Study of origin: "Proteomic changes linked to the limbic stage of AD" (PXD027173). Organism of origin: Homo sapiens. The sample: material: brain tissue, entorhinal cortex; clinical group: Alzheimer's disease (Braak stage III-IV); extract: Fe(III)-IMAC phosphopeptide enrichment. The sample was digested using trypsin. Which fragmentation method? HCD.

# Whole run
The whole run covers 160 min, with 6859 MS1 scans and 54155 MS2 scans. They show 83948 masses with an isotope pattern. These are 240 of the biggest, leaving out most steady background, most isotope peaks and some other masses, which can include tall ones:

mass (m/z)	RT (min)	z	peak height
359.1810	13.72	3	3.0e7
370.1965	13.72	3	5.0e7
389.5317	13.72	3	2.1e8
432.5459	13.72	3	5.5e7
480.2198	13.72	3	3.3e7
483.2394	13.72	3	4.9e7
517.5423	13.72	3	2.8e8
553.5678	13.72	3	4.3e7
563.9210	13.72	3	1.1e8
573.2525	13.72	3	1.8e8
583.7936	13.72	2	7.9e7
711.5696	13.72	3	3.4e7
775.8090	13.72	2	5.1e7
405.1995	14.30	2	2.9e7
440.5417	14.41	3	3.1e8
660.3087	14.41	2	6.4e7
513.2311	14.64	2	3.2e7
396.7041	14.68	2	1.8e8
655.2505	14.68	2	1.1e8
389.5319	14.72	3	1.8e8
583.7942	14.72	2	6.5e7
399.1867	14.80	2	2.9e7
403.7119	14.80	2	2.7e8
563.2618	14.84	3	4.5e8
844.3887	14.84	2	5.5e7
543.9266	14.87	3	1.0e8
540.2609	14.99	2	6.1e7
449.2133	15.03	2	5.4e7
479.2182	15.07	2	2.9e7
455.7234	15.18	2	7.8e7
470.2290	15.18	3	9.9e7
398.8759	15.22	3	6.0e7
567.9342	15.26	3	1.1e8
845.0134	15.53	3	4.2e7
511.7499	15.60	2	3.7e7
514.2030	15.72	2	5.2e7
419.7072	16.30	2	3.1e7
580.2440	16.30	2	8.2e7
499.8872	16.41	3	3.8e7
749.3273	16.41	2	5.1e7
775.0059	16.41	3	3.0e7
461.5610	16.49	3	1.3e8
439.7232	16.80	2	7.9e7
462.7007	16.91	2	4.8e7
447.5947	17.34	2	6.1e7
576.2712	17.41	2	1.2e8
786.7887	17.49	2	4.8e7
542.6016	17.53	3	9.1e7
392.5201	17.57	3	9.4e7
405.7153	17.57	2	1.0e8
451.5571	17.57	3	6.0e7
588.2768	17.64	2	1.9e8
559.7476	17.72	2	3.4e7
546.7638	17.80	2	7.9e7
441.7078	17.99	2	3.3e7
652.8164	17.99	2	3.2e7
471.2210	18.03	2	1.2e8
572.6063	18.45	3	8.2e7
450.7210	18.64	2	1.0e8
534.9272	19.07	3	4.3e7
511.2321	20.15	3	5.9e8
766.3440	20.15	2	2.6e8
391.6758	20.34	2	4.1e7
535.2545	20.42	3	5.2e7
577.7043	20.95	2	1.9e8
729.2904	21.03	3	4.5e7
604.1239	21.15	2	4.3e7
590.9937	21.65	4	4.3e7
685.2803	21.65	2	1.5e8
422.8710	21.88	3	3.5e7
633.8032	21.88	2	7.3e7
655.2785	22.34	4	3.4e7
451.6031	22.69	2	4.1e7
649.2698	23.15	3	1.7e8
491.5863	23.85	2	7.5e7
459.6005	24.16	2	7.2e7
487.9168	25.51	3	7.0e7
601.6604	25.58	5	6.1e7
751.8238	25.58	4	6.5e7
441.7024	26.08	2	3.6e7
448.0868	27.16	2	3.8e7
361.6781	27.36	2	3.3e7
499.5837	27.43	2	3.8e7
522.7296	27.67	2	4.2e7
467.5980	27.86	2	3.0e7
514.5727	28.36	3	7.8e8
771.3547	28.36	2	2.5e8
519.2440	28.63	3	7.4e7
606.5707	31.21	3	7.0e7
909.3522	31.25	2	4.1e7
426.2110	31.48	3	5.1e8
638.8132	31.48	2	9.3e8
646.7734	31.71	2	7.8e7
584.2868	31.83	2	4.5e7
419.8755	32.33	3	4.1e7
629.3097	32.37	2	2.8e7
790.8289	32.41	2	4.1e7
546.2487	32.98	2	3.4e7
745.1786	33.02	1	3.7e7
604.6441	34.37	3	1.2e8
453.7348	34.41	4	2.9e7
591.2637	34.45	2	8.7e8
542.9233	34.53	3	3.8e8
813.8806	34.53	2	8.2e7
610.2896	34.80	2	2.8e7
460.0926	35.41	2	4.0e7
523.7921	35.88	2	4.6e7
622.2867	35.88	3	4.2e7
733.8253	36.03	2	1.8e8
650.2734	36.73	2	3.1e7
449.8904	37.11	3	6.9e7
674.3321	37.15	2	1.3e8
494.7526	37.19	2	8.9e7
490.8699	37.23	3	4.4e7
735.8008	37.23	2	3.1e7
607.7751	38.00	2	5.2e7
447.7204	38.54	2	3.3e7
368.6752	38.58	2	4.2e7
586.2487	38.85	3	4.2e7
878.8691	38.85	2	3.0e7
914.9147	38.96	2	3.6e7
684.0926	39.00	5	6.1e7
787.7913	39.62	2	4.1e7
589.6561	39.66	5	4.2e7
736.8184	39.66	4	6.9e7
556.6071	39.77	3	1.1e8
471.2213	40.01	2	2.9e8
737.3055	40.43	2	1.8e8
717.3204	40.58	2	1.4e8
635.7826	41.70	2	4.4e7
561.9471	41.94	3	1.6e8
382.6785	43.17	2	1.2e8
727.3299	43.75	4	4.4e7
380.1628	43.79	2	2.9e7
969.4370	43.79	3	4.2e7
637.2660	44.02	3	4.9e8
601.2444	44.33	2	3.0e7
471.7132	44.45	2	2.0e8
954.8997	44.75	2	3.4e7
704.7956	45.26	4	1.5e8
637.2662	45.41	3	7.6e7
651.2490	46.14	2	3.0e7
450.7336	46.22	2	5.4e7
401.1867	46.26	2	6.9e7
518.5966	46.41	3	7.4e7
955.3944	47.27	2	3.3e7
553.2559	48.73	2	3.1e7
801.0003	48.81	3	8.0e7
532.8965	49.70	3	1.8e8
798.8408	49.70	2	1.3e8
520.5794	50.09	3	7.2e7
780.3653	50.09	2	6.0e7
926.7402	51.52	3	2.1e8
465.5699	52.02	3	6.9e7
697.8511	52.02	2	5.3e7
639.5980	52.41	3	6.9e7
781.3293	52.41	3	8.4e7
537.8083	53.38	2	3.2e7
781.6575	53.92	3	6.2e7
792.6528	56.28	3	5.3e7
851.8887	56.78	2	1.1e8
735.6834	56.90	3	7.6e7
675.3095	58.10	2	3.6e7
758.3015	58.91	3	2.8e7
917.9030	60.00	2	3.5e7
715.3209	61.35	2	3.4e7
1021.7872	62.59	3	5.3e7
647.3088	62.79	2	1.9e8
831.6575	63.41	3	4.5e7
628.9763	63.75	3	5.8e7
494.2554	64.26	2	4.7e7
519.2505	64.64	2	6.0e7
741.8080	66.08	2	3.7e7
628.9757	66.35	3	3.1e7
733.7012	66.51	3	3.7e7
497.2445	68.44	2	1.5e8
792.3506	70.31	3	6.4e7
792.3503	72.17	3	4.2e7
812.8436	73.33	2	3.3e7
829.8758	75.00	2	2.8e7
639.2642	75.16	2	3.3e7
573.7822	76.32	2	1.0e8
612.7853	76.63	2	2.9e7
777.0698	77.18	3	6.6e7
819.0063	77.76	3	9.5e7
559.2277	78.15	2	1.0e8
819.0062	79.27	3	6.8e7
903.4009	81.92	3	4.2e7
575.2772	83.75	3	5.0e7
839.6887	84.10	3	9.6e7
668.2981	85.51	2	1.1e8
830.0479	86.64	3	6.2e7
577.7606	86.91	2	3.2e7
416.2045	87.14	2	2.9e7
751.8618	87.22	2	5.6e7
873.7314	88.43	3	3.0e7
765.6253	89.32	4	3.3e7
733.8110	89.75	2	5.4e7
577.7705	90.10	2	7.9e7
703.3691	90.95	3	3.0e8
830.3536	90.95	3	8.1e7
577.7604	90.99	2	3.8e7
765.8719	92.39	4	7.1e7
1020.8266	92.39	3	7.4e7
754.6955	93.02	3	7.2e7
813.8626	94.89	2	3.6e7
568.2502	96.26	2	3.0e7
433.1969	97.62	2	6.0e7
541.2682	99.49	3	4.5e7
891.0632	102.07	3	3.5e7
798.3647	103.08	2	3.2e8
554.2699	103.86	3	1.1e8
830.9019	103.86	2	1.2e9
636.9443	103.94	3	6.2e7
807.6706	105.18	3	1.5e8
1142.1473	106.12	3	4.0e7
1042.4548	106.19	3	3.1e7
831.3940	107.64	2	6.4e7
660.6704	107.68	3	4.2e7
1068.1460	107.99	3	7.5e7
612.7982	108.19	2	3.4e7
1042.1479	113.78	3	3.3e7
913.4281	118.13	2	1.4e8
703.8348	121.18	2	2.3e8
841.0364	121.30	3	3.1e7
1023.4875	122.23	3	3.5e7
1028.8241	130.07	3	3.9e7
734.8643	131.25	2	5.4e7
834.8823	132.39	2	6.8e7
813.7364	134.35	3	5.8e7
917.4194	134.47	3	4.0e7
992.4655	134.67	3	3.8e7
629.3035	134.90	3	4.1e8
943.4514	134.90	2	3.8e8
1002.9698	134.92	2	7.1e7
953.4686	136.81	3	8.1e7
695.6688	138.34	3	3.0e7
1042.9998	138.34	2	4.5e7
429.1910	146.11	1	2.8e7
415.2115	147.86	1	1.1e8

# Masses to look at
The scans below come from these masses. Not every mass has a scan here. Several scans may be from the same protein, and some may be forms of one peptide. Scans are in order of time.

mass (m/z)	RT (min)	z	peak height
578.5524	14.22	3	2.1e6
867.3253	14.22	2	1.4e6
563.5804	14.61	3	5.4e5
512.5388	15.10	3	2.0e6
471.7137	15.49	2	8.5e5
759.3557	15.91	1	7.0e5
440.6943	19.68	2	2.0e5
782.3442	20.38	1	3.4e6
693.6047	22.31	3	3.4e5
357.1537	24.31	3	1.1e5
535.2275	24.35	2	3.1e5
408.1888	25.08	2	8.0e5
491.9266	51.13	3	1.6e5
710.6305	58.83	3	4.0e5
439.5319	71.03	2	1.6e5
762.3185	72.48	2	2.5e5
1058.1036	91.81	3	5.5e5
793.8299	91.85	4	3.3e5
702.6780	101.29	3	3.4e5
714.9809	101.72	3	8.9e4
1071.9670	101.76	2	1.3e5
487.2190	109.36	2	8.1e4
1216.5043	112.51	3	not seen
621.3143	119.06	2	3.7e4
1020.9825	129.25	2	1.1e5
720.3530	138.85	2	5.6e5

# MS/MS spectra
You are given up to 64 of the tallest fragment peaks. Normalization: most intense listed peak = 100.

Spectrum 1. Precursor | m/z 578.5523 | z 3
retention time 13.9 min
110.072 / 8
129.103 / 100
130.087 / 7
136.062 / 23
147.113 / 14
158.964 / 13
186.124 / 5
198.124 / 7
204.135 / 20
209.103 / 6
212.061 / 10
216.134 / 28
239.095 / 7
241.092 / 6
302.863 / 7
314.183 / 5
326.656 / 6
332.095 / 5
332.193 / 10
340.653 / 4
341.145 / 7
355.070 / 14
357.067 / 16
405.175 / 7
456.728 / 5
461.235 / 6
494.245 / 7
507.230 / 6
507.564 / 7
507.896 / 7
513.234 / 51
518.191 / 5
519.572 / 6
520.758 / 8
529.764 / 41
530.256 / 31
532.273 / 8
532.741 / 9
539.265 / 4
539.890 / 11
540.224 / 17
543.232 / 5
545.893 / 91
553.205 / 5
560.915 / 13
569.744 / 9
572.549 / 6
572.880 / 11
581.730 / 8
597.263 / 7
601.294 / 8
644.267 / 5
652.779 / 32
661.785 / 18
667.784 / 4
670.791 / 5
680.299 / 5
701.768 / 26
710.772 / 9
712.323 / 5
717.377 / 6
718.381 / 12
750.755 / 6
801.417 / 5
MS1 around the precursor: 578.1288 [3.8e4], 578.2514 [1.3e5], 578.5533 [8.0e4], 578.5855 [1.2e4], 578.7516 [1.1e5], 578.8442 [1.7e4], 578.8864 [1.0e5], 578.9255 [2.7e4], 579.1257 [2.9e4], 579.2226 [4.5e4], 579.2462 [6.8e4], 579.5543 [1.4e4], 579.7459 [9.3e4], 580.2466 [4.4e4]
Fragment matches: 147.113 is y1 +K; 204.135 is y2 +G; 332.193 is y3 +Q; 461.235 is y4 +E; 532.273 is y5 +A; 216.134 is b2 +SK; 518.191 is b8++; 129.103 is y1-H2O; 130.087 is y1-NH3; 186.124 is y2-H2O; 314.183 is y3-H2O; 601.294 is y6-H3PO4; 581.730 is y10-H3PO4++; 710.772 is y12-H3PO4++; 750.755 is y12-H2O++; 198.124 is b2-H2O; 680.299 is b6-H3PO4; 340.653 is b6-H3PO4++; 405.175 is b7-H3PO4++; 545.893 is precursor-H3PO4+++; 572.549 is precursor-H2O+++; 572.880 is precursor-NH3+++; 110.072 is imm. H
Proposed sequence: SKEES[Phospho]HEQS[Phospho]AEQGK, 98%

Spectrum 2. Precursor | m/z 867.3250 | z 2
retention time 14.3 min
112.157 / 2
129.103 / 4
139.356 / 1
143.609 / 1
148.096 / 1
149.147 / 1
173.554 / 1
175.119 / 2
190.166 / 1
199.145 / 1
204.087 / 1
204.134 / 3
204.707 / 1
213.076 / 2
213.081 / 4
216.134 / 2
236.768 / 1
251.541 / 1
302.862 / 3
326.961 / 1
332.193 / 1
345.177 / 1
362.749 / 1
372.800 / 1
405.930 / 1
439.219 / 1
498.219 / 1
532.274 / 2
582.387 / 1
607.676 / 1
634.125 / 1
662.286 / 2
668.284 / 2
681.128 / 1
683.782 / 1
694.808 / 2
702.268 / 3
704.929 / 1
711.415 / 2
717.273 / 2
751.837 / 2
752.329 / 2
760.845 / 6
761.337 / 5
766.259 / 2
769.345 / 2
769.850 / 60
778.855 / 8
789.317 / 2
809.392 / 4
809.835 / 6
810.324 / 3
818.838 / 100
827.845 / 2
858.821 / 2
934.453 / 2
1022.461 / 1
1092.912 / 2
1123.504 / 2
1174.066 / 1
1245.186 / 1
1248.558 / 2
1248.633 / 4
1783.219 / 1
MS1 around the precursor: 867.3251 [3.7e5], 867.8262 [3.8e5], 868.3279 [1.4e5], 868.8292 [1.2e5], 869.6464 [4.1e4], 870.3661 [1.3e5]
Same neutral mass as scan 1, at another charge and at about the same time. Recurring here: scan 1's b2, y2, y3 and y5.
Fragment matches: 204.134 is y2 +GK; 332.193 is y3 +Q; 532.274 is y5 +AE; 216.134 is b2 +SK; 345.177 is b3 +E; 129.103 is y1-H2O
Proposed sequence: SKEES[Phospho]HEQS[Phospho]AEQGK, 85%; else other, 15%

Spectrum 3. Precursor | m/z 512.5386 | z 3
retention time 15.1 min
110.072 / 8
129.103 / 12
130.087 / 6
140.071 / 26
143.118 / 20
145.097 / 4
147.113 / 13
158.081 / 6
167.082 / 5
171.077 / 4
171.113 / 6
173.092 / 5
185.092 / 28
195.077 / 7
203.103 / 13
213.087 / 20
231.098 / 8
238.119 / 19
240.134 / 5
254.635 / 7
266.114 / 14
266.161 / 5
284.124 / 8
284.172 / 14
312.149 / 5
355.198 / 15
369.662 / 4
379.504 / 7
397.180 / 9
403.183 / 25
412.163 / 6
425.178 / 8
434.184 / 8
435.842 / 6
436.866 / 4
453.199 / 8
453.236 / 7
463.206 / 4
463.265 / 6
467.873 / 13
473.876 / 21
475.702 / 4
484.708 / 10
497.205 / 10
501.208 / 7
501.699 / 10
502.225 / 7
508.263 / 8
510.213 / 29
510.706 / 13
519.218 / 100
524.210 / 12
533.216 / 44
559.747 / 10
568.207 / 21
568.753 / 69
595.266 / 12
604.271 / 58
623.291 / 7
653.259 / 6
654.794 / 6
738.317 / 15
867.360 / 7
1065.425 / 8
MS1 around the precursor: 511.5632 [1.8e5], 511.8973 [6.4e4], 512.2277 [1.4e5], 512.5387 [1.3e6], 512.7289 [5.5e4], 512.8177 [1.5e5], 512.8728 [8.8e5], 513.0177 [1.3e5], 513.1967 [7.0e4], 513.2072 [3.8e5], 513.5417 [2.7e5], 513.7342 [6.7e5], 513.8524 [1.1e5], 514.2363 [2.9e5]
Fragment matches: 147.113 is y1 +K; 284.172 is y2 +H; 508.263 is y4 +SH; 254.635 is y4++; 623.291 is y5 +D; 312.149 is y5++; 738.317 is y6 +D; 369.662 is y6++; 867.360 is y7 +E; 434.184 is y7++; 484.708 is y8++ +T; 412.163 is y10+++ +VS[Phospho]; 653.259 is y11++ +A; 435.842 is y11+++; 231.098 is b2 +ET; 568.207 is b5 +AVS[Phospho]; 129.103 is y1-H2O; 130.087 is y1-NH3; 266.161 is y2-H2O; 425.178 is y7-H2O++; 475.702 is y8-H2O++; 519.218 is y9-H3PO4++; 568.753 is y10-H3PO4++; 604.271 is y11-H3PO4++; 654.794 is y12-H3PO4++; 213.087 is b2-H2O; 284.124 is b3-H2O; 203.103 is a2; 143.118 is internal-AV-CO; 145.097 is internal-TA-CO; 171.113 is internal-AV; 173.092 is internal-TA; 110.072 is imm. H
Proposed sequence: ETAVS[Phospho]TEDDSHHK, 55%; else ETAVST[Phospho]EDDSHHK, 45%

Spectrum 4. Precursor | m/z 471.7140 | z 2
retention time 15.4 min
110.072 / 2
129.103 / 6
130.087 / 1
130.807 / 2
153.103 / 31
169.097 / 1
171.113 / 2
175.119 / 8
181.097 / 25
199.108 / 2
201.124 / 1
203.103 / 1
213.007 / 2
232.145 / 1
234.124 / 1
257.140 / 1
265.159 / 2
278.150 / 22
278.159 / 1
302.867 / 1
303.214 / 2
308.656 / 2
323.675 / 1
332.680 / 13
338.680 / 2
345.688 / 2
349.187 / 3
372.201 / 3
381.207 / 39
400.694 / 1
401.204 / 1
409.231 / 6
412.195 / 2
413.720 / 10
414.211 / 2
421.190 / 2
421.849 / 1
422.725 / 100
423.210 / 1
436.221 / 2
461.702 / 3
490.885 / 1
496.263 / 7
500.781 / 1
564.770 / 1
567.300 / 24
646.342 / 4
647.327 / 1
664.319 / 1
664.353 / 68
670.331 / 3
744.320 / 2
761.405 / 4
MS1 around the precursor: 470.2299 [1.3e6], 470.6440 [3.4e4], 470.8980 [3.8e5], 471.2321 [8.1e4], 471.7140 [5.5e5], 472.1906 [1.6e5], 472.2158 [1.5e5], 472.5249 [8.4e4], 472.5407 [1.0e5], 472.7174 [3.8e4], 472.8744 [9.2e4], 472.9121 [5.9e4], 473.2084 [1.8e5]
Fragment matches: 175.119 is y1 +R; 409.231 is y3 +PH; 496.263 is y4 +S; 567.300 is y5 +A; 664.353 is y6 +P; 332.680 is y6++; 761.405 is y7 +P; 381.207 is y7++; 646.342 is y6-H2O; 647.327 is y6-NH3; 323.675 is y6-H2O++; 372.201 is y7-H2O++; 181.097 is b2-H3PO4; 278.150 is b3-H3PO4; 349.187 is b4-H3PO4; 436.221 is b5-H3PO4; 670.331 is b7-H3PO4; 422.725 is precursor-H3PO4++; 169.097 is internal-PA; 110.072 is imm. H
Proposed sequence: T[Phospho]PPASPHR, 99%

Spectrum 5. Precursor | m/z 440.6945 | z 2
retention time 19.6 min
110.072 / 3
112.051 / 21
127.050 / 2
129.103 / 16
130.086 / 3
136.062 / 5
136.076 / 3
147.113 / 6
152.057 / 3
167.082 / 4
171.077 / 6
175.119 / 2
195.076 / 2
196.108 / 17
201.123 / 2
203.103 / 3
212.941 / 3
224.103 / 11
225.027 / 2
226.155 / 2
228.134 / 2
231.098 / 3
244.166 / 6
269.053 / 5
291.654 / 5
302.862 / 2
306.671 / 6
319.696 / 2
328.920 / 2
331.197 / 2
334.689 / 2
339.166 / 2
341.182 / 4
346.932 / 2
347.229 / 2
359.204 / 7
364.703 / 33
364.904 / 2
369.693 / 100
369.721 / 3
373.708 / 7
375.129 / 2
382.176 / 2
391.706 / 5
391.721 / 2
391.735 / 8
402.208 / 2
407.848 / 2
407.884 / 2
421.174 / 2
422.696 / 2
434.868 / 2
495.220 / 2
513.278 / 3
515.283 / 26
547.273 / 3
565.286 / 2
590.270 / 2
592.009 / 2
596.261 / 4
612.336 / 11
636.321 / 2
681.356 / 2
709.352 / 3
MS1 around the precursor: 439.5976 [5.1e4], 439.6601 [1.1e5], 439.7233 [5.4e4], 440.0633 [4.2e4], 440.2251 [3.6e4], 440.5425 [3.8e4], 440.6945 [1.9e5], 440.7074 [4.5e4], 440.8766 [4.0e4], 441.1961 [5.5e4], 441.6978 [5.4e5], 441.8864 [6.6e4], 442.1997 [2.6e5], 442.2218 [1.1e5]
Fragment matches: 147.113 is y1 +K; 244.166 is y2 +P; 331.197 is y3 +S; 515.283 is y5 +PS; 612.336 is y6 +P; 306.671 is y6++; 269.053 is b2 +TS[Phospho]; 129.103 is y1-H2O; 130.086 is y1-NH3; 226.155 is y2-H2O; 681.356 is y7-H3PO4; 341.182 is y7-H3PO4++; 171.077 is b2-H3PO4; 391.706 is precursor-H3PO4++
Proposed sequence: TS[Phospho]PPSSPK, 95%

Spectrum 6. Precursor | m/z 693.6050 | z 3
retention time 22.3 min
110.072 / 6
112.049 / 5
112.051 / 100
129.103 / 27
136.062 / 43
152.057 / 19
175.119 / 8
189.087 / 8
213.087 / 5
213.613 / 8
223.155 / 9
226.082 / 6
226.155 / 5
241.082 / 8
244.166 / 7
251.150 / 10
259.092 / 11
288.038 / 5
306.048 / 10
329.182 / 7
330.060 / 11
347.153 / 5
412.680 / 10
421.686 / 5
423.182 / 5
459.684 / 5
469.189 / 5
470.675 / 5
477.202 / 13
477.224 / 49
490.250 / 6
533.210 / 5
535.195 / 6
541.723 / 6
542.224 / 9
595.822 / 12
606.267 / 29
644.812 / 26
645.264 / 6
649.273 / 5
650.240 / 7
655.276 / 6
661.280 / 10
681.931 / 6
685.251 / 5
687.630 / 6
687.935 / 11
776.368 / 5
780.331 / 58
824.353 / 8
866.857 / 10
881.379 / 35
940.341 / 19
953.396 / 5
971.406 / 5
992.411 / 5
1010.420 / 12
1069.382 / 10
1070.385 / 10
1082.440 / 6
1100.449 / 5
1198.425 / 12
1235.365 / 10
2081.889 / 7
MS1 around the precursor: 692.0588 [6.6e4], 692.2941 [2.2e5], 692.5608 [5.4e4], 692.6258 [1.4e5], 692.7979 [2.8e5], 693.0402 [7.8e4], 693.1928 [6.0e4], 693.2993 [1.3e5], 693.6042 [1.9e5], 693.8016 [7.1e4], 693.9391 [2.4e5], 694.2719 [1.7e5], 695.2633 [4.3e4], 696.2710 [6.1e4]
Fragment matches: 175.119 is y1 +R; 477.224 is y4 +GNM; 606.267 is y5 +E; 347.153 is y6++ +S; 780.331 is y7 +S; 881.379 is y8 +T; 1010.420 is y9 +E; 329.182 is b3 +KAE; 940.341 is b8; 470.675 is b8++; 1069.382 is b9 +E; 535.195 is b9++; 1198.425 is b10 +E; 650.240 is b11++ +T; 992.411 is y9-H2O; 421.686 is b8-H3PO4++; 971.406 is b9-H3PO4; 1100.449 is b10-H3PO4; 687.935 is precursor-NH3+++; 1070.385 is b9 M+1
Proposed sequence: KAENS[Phospho]SNEEETSSEGNMR, 50%; else KAENSS[Phospho]NEEETSSEGNMR, 45%

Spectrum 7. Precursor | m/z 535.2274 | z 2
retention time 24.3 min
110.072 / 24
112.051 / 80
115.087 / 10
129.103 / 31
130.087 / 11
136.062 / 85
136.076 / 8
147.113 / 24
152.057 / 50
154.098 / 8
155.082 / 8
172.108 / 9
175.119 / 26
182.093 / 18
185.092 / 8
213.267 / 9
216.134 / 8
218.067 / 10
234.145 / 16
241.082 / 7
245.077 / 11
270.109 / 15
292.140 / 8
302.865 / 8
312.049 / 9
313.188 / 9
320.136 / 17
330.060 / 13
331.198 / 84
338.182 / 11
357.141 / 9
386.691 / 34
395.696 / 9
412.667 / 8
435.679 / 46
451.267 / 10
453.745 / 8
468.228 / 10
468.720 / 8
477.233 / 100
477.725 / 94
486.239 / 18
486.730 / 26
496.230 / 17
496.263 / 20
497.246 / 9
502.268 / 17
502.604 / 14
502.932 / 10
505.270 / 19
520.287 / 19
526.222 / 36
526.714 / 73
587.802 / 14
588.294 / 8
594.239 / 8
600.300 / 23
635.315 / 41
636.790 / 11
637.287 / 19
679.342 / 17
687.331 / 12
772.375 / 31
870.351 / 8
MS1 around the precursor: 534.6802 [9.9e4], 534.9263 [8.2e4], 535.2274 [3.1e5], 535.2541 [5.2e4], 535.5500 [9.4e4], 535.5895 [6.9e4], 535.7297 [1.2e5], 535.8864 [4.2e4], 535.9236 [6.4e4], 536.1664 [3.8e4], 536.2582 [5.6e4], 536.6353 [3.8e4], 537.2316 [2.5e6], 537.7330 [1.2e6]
Fragment matches: 175.119 is y1 +R; 338.182 is y2 +Y; 451.267 is y3 +L; 870.351 is y6 +HDS[Phospho]; 435.679 is y6++; 520.287 is y4-H3PO4; 635.315 is y5-H3PO4; 772.375 is y6-H3PO4; 386.691 is y6-H3PO4++; 182.093 is b2-H2O; 320.136 is b3-NH3; 172.108 is a2; 486.239 is precursor-H3PO4++; 526.222 is precursor-H2O++; 526.714 is precursor-NH3++; 110.072 is imm. H; 136.076 is imm. Y
Proposed sequence: QAHDS[Phospho]LYR, 99%

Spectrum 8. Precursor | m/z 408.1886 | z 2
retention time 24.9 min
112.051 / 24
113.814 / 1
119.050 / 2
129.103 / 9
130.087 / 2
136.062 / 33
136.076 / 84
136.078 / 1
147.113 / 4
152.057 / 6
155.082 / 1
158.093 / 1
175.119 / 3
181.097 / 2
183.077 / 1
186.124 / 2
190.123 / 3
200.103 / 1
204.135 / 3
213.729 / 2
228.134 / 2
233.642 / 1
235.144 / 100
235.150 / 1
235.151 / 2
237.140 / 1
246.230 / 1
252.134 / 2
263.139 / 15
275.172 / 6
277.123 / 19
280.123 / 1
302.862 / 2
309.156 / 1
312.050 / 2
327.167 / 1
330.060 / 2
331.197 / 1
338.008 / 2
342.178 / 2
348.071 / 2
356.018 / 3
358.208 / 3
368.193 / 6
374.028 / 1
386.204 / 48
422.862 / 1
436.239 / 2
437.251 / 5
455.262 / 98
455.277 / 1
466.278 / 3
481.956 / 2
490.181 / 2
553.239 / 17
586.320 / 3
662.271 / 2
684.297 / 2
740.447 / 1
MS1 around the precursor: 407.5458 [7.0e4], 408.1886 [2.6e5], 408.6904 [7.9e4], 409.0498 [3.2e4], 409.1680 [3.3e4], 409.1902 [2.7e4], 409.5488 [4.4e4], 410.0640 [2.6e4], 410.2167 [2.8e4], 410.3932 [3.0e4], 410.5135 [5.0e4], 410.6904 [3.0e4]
Fragment matches: 147.113 is y1 +K; 204.135 is y2 +G; 275.172 is y3 +A; 553.239 is y5 +PT[Phospho]; 277.123 is y5++; 263.139 is b2 +YV; 129.103 is y1-H2O; 130.087 is y1-NH3; 186.124 is y2-H2O; 358.208 is y4-H3PO4; 455.262 is y5-H3PO4; 228.134 is y5-H3PO4++; 342.178 is b3-H2O; 235.144 is a2; 136.076 is imm. Y
Proposed sequence: YVPT[Phospho]AGK, 99%

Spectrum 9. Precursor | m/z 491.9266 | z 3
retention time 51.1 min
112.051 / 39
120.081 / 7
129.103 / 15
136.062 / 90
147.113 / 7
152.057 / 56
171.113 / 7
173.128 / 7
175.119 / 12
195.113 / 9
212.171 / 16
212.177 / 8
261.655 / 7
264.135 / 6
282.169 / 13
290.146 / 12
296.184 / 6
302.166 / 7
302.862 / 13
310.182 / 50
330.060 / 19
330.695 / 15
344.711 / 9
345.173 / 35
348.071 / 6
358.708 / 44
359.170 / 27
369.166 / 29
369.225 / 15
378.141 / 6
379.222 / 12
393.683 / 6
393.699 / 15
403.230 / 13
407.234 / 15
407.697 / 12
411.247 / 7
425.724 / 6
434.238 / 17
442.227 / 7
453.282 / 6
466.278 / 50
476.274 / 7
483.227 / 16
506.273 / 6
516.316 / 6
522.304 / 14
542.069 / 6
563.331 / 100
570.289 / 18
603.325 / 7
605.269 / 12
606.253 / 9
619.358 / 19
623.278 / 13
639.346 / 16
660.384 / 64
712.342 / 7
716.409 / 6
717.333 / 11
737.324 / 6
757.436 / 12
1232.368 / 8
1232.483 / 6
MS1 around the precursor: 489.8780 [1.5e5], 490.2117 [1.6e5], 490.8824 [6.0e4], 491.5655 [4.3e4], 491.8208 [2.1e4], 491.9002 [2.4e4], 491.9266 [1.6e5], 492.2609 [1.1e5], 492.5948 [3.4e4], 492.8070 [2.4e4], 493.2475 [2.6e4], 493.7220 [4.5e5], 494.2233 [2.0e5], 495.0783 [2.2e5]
Fragment matches: 175.119 is y1 +R; 369.225 is y3 +PP; 466.278 is y4 +P; 563.331 is y5 +P; 282.169 is y5++; 660.384 is y6 +P; 330.695 is y6++; 757.436 is y7 +P; 379.222 is y7++; 476.274 is y9++ +PP; 171.113 is b2 +LG; 717.333 is b7; 359.170 is b7++; 407.697 is b8++ +P; 522.304 is b6-H3PO4; 261.655 is b6-H3PO4++; 619.358 is b7-H3PO4; 310.182 is b7-H3PO4++; 716.409 is b8-H3PO4; 358.708 is b8-H3PO4++; 407.234 is b9-H3PO4++; 195.113 is internal-PP
Proposed sequence: LGGKS[Phospho]PPPPPPPPR, 99%

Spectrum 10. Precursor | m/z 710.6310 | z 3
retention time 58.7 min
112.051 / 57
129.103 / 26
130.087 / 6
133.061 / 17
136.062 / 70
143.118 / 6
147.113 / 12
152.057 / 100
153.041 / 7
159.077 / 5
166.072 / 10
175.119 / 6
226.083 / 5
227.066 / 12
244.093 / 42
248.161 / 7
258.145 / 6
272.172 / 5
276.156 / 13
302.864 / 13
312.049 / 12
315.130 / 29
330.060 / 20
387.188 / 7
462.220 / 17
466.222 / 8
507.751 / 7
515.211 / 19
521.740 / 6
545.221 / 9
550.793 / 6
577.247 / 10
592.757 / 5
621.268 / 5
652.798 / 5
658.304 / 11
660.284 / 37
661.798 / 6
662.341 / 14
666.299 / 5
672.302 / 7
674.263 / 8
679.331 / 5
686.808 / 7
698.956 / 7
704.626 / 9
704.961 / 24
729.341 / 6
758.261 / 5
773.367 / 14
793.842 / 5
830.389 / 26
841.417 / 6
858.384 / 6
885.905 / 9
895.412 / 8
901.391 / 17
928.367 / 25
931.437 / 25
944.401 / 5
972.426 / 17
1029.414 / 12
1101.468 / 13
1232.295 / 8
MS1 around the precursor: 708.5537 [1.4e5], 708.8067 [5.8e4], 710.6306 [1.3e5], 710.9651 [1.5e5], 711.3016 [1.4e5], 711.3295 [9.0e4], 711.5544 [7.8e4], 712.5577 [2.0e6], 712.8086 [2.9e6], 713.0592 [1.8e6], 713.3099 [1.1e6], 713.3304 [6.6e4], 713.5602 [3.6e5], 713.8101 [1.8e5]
Fragment matches: 147.113 is y1 +K; 276.156 is y2 +E; 462.220 is y4 +GE; 577.247 is y5 +D; 758.261 is y6 +T[Phospho]; 928.367 is y8 +GL; 1029.414 is y9 +T; 515.211 is y9++; 244.093 is b2 +DQ; 315.130 is b3 +A; 901.391 is b8; 972.426 is b9 +A; 1101.468 is b10 +E; 129.103 is y1-H2O; 130.087 is y1-NH3; 258.145 is y2-H2O; 387.188 is y3-H2O; 660.284 is y6-H3PO4; 773.367 is y7-H3PO4; 830.389 is y8-H3PO4; 931.437 is y9-H3PO4; 466.222 is y9-H3PO4++; 226.083 is b2-H2O; 227.066 is b2-NH3; 592.757 is b11-H2O++; 621.268 is b12-H2O++; 704.626 is precursor-H2O+++; 704.961 is precursor-NH3+++; 159.077 is internal-TG
Proposed sequence: DQALKDDDAETGLT[Phospho]DGEEK, 99%

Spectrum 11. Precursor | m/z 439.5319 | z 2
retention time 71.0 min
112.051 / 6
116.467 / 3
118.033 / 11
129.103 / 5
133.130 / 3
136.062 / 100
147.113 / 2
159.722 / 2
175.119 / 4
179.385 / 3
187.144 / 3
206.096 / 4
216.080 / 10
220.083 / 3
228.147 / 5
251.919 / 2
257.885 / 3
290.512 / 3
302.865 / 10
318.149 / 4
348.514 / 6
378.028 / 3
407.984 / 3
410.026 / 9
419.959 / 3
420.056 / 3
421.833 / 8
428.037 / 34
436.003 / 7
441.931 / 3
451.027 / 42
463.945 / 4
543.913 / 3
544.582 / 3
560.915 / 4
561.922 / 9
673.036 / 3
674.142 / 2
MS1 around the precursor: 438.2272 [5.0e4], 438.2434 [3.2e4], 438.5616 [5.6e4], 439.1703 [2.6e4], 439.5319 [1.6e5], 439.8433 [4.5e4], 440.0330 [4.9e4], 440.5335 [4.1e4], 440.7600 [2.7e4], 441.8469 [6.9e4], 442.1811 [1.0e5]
Fragment matches: -
Proposed sequence: unknown

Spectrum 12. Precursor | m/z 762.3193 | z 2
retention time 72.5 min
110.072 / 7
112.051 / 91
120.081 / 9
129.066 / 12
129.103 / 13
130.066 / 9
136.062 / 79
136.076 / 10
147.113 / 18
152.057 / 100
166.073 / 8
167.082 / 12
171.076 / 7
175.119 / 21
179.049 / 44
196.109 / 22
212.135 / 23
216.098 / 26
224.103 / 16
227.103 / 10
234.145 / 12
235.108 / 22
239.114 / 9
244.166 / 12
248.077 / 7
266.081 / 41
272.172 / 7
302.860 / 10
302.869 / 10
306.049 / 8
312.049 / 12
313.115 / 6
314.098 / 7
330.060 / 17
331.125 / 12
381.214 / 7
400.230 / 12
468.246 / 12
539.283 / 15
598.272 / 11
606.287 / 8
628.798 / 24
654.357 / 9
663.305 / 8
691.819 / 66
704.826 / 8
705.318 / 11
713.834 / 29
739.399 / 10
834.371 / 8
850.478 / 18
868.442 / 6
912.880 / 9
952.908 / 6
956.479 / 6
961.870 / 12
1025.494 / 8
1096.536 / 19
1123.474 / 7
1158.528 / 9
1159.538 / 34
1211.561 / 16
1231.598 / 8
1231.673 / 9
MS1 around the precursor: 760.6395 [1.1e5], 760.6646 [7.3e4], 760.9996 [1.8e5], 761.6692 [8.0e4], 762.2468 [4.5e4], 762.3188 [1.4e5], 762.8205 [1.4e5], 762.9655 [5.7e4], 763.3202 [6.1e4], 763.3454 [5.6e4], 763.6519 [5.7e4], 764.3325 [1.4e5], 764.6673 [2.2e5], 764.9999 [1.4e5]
Fragment matches: 147.113 is y1 +K; 234.145 is y2 +S; 381.214 is y3 +F; 468.246 is y4 +S; 539.283 is y5 +A; 739.399 is y7 +SI; 868.442 is y8 +E; 216.098 is b2 +TN; 331.125 is b3 +D; 129.103 is y1-H2O; 313.115 is b3-H2O; 314.098 is b3-NH3; 120.081 is imm. F
Proposed sequence: TNDAS[Phospho]SESIASFSK, 55%; else TNDASS[Phospho]ESIASFSK, 35%

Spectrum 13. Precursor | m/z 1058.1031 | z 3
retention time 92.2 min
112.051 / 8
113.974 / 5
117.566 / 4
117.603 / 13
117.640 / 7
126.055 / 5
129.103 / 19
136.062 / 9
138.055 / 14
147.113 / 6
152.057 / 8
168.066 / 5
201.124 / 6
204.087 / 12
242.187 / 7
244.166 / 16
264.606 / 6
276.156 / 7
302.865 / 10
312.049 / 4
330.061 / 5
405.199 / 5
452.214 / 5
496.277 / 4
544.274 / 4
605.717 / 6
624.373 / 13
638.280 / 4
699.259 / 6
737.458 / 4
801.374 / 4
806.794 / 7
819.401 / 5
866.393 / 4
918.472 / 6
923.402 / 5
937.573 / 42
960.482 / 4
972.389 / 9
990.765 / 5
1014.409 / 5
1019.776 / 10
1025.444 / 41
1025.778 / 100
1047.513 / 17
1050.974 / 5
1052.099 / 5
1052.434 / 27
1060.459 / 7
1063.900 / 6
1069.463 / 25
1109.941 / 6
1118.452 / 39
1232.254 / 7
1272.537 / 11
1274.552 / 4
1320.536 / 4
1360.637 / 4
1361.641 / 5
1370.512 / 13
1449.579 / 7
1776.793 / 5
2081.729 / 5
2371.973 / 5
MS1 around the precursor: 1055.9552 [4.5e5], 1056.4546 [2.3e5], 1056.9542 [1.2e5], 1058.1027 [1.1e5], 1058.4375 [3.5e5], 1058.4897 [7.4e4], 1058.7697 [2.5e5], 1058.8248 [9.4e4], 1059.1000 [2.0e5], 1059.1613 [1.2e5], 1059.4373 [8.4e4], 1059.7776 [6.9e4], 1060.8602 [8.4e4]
Fragment matches: 147.113 is y1 +K; 276.156 is y2 +E; 405.199 is y3 +E; 605.717 is y9++; 806.794 is y12++ +SEW; 819.401 is b7; 918.472 is b8 +V; 1047.513 is b9 +E; 1360.637 is b12 +PTD; 1776.793 is b16; 129.103 is y1-H2O; 1014.409 is y17-H3PO4++; 1025.444 is precursor-H3PO4+++; 1052.099 is precursor-H2O+++; 1052.434 is precursor-NH3+++; 1025.778 is precursor-H3PO4+++ M+1; 1361.641 is b12 M+1
Proposed sequence: REFITGDVEPTDAESEWHS[Phospho]ENEEEEK, 90%

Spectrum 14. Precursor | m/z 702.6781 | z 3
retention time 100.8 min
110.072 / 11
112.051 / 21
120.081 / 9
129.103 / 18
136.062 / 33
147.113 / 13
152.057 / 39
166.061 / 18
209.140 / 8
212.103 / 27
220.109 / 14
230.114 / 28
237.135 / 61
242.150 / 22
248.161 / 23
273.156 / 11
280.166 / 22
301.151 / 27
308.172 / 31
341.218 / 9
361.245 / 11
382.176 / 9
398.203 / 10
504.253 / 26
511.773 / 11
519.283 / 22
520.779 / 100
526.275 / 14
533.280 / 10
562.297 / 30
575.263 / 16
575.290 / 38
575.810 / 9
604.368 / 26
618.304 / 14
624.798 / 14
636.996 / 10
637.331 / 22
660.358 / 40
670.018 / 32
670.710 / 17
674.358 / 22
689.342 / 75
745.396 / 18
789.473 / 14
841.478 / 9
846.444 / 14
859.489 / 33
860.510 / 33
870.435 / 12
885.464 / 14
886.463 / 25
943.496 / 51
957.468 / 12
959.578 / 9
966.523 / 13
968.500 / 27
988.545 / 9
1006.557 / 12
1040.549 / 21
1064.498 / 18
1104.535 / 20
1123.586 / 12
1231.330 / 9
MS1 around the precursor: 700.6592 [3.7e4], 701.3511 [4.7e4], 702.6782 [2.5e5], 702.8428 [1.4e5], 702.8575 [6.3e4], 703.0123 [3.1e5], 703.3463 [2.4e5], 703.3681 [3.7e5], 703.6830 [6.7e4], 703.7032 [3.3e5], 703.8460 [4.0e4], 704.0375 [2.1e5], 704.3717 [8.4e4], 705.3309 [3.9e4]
Fragment matches: 504.253 is y5; 575.290 is y6 +A; 674.358 is y7 +V; 745.396 is y8 +A; 846.444 is y9 +T; 943.496 is y10 +P; 1040.549 is y11 +P; 520.779 is y11++; 237.135 is b2 +VH; 308.172 is b3 +A; 618.304 is b5 +YF; 689.342 is b6 +A; 885.464 is b8 +PV; 511.773 is y11-H2O++; 1123.586 is y12-H3PO4; 562.297 is y12-H3PO4++; 660.358 is y14-H3PO4++; 886.463 is y18-H3PO4++; 968.500 is b9-H3PO4; 533.280 is b10-H3PO4++; 209.140 is a2; 670.018 is precursor-H3PO4+++; 242.150 is internal-AVA; 382.176 is internal-AYF; 110.072 is imm. H; 120.081 is imm. F
Proposed sequence: VHAYFAPVT[Phospho]PPTAVAGSGQR, 99%

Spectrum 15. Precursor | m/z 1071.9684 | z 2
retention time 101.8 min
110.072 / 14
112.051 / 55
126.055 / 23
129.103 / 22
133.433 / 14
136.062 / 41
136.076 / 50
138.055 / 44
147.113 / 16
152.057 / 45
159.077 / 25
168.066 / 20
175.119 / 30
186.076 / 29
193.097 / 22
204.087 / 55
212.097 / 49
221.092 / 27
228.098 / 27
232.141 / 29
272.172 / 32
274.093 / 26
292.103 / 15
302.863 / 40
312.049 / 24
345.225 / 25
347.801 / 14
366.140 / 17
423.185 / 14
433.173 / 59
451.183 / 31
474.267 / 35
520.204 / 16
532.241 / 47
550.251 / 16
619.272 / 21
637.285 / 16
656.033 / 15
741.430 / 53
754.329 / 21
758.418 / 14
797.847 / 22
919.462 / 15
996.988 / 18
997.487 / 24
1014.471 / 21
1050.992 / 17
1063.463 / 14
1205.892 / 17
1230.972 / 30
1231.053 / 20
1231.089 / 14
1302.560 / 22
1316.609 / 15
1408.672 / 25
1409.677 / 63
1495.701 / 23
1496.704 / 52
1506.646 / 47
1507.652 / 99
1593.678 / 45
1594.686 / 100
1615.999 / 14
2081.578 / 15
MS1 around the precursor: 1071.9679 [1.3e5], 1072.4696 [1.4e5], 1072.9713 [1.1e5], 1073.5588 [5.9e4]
Fragment matches: 175.119 is y1 +R; 232.141 is y2 +G; 345.225 is y3 +L; 474.267 is y4 +E; 741.430 is y7 +PGL; 1506.646 is y13; 1593.678 is y14 +S; 221.092 is b2 +GY; 451.183 is b4 +ET; 550.251 is b5 +V; 637.285 is b6 +S; 1408.672 is y13-H3PO4; 1495.701 is y14-H3PO4; 433.173 is b4-H2O; 532.241 is b5-H2O; 619.272 is b6-H2O; 193.097 is a2; 423.185 is a4; 1063.463 is precursor-NH3++; 136.076 is imm. Y
Proposed sequence: GYETVSPEQDES[Phospho]PGLELGR, 99%

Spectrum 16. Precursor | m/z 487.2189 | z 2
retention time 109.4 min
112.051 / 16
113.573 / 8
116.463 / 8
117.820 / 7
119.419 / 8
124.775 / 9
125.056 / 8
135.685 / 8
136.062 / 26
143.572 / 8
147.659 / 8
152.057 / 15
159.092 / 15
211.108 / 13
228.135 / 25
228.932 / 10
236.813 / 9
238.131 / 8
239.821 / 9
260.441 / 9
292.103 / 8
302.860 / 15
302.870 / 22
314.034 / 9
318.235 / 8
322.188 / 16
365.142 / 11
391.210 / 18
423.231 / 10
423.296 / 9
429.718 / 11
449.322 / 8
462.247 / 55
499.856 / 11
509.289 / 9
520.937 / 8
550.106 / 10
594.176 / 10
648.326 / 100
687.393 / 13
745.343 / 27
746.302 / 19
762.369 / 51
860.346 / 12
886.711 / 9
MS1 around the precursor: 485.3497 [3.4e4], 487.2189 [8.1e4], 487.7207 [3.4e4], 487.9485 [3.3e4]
Fragment matches: 322.188 is y2 +FR; 746.302 is y5 +WAS[Phospho]; 860.346 is y6 +N; 228.135 is b2 +IN; 391.210 is y3-H3PO4; 462.247 is y4-H3PO4; 648.326 is y5-H3PO4; 365.142 is y5-NH3++; 762.369 is y6-H3PO4; 211.108 is b2-NH3; 159.092 is imm. W
Proposed sequence: INWAS[Phospho]FR, 99%

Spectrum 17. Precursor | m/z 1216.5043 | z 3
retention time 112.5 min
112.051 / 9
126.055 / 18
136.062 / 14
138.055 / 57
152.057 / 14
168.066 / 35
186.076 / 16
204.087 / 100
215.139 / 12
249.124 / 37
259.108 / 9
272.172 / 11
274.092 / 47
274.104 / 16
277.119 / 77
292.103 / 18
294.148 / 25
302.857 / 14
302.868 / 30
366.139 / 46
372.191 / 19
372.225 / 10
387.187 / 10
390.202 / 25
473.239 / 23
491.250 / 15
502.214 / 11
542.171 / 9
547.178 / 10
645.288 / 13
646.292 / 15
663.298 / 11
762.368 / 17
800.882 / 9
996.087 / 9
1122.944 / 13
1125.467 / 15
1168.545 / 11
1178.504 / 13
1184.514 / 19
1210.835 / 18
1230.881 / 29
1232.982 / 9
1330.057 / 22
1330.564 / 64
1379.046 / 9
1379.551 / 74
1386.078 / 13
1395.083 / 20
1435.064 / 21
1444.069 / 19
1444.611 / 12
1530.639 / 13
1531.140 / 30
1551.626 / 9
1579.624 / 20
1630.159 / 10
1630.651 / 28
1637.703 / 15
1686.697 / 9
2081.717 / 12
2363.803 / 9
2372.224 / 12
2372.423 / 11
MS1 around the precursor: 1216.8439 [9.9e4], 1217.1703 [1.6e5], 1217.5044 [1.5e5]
Fragment matches: 294.148 is y2 +M[Oxidation]K; 1379.046 is y23++; 277.119 is b2 +EF; 390.202 is b3 +I; 491.250 is b4 +T; 663.298 is b6 +GD; 762.368 is b7 +V; 1330.057 is y23-H3PO4++; 1435.064 is y24-NH3++; 259.108 is b2-H2O; 372.191 is b3-H2O; 473.239 is b4-H2O; 645.288 is b6-H2O; 1232.982 is b21-H2O++; 249.124 is a2; 1210.835 is precursor-NH3+++; 274.104 is internal-TGD; 387.187 is internal-EEK; 1330.564 is y23-H3PO4++ M+1
Proposed sequence: EFITGDVEPTDAESEWHS[Phospho]ENEEEEKLAGDM[Oxidation]K, 30%; else EFITGDVEPTDAES[Phospho]EWHSENEEEEKLAGDM[Oxidation]K, 20%; else EFITGDVEPT[Phospho]DAESEWHSENEEEEKLAGDM[Oxidation]K, 10%; else other, 40%

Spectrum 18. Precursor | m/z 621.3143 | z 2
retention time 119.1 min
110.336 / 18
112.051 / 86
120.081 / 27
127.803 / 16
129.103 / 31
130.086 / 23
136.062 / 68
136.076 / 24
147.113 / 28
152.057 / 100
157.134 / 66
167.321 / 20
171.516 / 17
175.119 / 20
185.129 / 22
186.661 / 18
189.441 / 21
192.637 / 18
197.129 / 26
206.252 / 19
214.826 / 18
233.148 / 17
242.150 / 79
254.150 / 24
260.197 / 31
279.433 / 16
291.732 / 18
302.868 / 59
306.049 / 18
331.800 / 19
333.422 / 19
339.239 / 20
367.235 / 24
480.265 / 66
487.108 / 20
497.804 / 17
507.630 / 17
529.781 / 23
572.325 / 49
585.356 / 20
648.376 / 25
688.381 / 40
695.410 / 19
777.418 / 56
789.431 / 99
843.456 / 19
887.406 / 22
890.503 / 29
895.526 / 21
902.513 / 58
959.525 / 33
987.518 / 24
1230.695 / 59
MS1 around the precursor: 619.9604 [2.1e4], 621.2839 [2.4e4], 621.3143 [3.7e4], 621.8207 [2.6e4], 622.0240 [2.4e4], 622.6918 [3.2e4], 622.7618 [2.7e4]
Fragment matches: 147.113 is y1 +K; 260.197 is y2 +L; 648.376 is y5 +M[Oxidation]IQ; 777.418 is y6 +E; 890.503 is y7 +L; 185.129 is b2 +AL; 129.103 is y1-H2O; 130.086 is y1-NH3; 959.525 is y8-H3PO4; 480.265 is y8-H3PO4++; 254.150 is b3-H3PO4; 367.235 is b4-H3PO4; 157.134 is a2; 572.325 is precursor-H3PO4++
Proposed sequence: ALS[Phospho]LEM[Oxidation]IQLK, 99%

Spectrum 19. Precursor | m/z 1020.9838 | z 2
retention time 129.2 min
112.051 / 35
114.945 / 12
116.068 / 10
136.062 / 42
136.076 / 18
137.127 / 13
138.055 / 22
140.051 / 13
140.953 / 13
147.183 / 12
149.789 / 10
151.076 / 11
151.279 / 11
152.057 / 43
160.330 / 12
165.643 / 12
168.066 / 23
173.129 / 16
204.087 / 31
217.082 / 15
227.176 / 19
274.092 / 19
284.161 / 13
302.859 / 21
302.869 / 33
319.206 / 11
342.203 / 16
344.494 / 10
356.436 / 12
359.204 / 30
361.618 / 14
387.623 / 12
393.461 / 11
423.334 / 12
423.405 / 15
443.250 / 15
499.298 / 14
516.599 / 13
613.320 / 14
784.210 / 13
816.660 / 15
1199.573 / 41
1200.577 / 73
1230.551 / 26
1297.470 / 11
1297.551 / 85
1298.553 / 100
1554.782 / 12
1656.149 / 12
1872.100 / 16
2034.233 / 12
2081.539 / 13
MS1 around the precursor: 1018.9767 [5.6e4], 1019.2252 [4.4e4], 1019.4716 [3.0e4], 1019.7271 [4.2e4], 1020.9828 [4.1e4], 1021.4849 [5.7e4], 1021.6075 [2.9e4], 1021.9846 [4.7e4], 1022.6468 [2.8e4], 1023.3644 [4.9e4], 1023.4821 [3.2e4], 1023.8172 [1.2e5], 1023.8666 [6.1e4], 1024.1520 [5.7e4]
Fragment matches: 359.204 is y3 +PSR; 1297.551 is y11; 227.176 is b2 +LL; 342.203 is b3 +D; 443.250 is b4 +T; 1199.573 is y11-H3PO4; 613.320 is b6-H2O; 1298.553 is y11 M+1
Proposed sequence: LLDTSTIPAEELTMS[Phospho]PSR, 70%; else LLDTSTIPAEELT[Phospho]MSPSR, 15%

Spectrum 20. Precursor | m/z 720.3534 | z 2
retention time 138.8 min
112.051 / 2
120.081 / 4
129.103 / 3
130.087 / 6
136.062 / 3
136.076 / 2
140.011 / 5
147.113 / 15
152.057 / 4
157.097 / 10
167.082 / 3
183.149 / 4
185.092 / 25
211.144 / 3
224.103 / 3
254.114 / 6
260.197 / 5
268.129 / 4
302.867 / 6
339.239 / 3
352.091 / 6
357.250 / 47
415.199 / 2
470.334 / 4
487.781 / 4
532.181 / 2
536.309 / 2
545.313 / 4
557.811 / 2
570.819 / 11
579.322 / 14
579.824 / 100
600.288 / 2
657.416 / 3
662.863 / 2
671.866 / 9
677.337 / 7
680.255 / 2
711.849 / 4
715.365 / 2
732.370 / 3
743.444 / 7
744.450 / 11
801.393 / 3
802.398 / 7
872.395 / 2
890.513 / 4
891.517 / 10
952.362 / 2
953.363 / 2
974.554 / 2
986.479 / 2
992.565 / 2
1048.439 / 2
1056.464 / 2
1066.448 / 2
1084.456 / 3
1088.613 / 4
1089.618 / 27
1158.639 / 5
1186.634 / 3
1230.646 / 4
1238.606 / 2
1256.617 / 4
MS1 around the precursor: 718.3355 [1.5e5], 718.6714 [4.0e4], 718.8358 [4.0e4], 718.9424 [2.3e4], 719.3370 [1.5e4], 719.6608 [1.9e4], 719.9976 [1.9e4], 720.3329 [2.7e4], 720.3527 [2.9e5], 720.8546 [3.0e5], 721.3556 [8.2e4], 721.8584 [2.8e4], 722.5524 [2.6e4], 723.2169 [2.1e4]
Fragment matches: 147.113 is y1 +K; 260.197 is y2 +L; 357.250 is y3 +P; 470.334 is y4 +L; 743.444 is y6 +SW; 890.513 is y7 +F; 1088.613 is y9 +PT; 185.092 is b2 +SP; 352.091 is b3 +S[Phospho]; 129.103 is y1-H2O; 130.087 is y1-NH3; 339.239 is y3-H2O; 579.322 is y10-H3PO4++; 167.082 is b2-H2O; 254.114 is b3-H3PO4; 532.181 is b5-H2O; 872.395 is b8-H3PO4; 952.362 is b8-H2O; 157.097 is a2; 732.370 is internal-PTFSWL; 120.081 is imm. F; 953.363 is b8-H2O M+1
Proposed sequence: SPS[Phospho]PTFSWLPLK, 99%

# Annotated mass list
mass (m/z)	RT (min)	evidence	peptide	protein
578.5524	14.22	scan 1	SKEES[Phospho]HEQS[Phospho]AEQGK	SPARCL1
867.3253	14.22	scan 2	SKEES[Phospho]HEQS[Phospho]AEQGK	SPARCL1
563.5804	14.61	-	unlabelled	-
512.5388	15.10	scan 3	ETAVS[Phospho]TEDDSHHK (site uncertain)	SPARCL1
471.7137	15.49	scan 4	T[Phospho]PPASPHR	KIAA1217
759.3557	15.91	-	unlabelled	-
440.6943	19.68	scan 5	TS[Phospho]PPSSPK	PCYT1B
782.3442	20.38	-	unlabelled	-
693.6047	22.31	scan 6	KAENS[Phospho]SNEEETSSEGNMR (site uncertain)	SPARCL1
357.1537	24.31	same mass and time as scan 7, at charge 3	QAHDS[Phospho]LYR	TTYH3
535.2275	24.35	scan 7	QAHDS[Phospho]LYR	TTYH3
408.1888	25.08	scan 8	YVPT[Phospho]AGK	SYT1 (or a close relative)
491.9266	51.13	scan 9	LGGKS[Phospho]PPPPPPPPR	KIAA1217
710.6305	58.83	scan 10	DQALKDDDAETGLT[Phospho]DGEEK	SYT1
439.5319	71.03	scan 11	unlabelled	-
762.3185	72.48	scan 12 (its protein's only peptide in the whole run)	TNDAS[Phospho]SESIASFSK (site uncertain)	STRADA (rests on one peptide)
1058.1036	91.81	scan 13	REFITGDVEPTDAESEWHS[Phospho]ENEEEEK	NAP1L4
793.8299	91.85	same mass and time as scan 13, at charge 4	REFITGDVEPTDAESEWHS[Phospho]ENEEEEK	NAP1L4
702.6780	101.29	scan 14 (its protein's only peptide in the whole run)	VHAYFAPVT[Phospho]PPTAVAGSGQR	FBXL2 (rests on one peptide)
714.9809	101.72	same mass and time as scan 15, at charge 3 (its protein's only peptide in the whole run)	GYETVSPEQDES[Phospho]PGLELGR	LRRTM4 (rests on one peptide)
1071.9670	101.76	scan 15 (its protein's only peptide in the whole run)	GYETVSPEQDES[Phospho]PGLELGR	LRRTM4 (rests on one peptide)
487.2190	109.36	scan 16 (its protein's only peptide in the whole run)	INWAS[Phospho]FR	CCDC8 (rests on one peptide)
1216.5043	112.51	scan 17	EFITGDVEPTDAESEWHS[Phospho]ENEEEEKLAGDM[Oxidation]K (only a guess)	NAP1L4, if the peptide is right
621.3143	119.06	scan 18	ALS[Phospho]LEM[Oxidation]IQLK	PRKG2
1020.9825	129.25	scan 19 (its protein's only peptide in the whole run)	LLDTSTIPAEELTMS[Phospho]PSR (site uncertain)	STRADA (rests on one peptide)
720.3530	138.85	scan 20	SPS[Phospho]PTFSWLPLK	PCYT1B

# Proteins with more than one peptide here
- Scans 1, 2, 3 and 6: 3 peptides of SPARC-like protein 1 (SPARCL1, Q14515). These scans cover residues 55-67, 76-89 and 409-426 of its 664 residues.
- Scans 4 and 9: 2 peptides of Sickle tail protein homolog (KIAA1217, Q5T5P2). These scans cover residues 470-477 and 1040-1053 of its 1943 residues.
- Scans 5 and 20: 2 peptides of Choline-phosphate cytidylyltransferase B (PCYT1B, Q9Y5K3). These scans cover residues 333-352 of its 369 residues.
- Scans 8 and 10: 2 peptides of Synaptotagmin-1 (SYT1, P21579). These scans cover residues 116-134 and 283-289 of its 422 residues. 1 of the peptides could also come from a close relative.
- Scans 12 and 19: 2 peptides of STE20-related kinase adapter protein alpha (STRADA, Q7RTN6). These scans cover residues 42-55 and 299-316 of its 431 residues.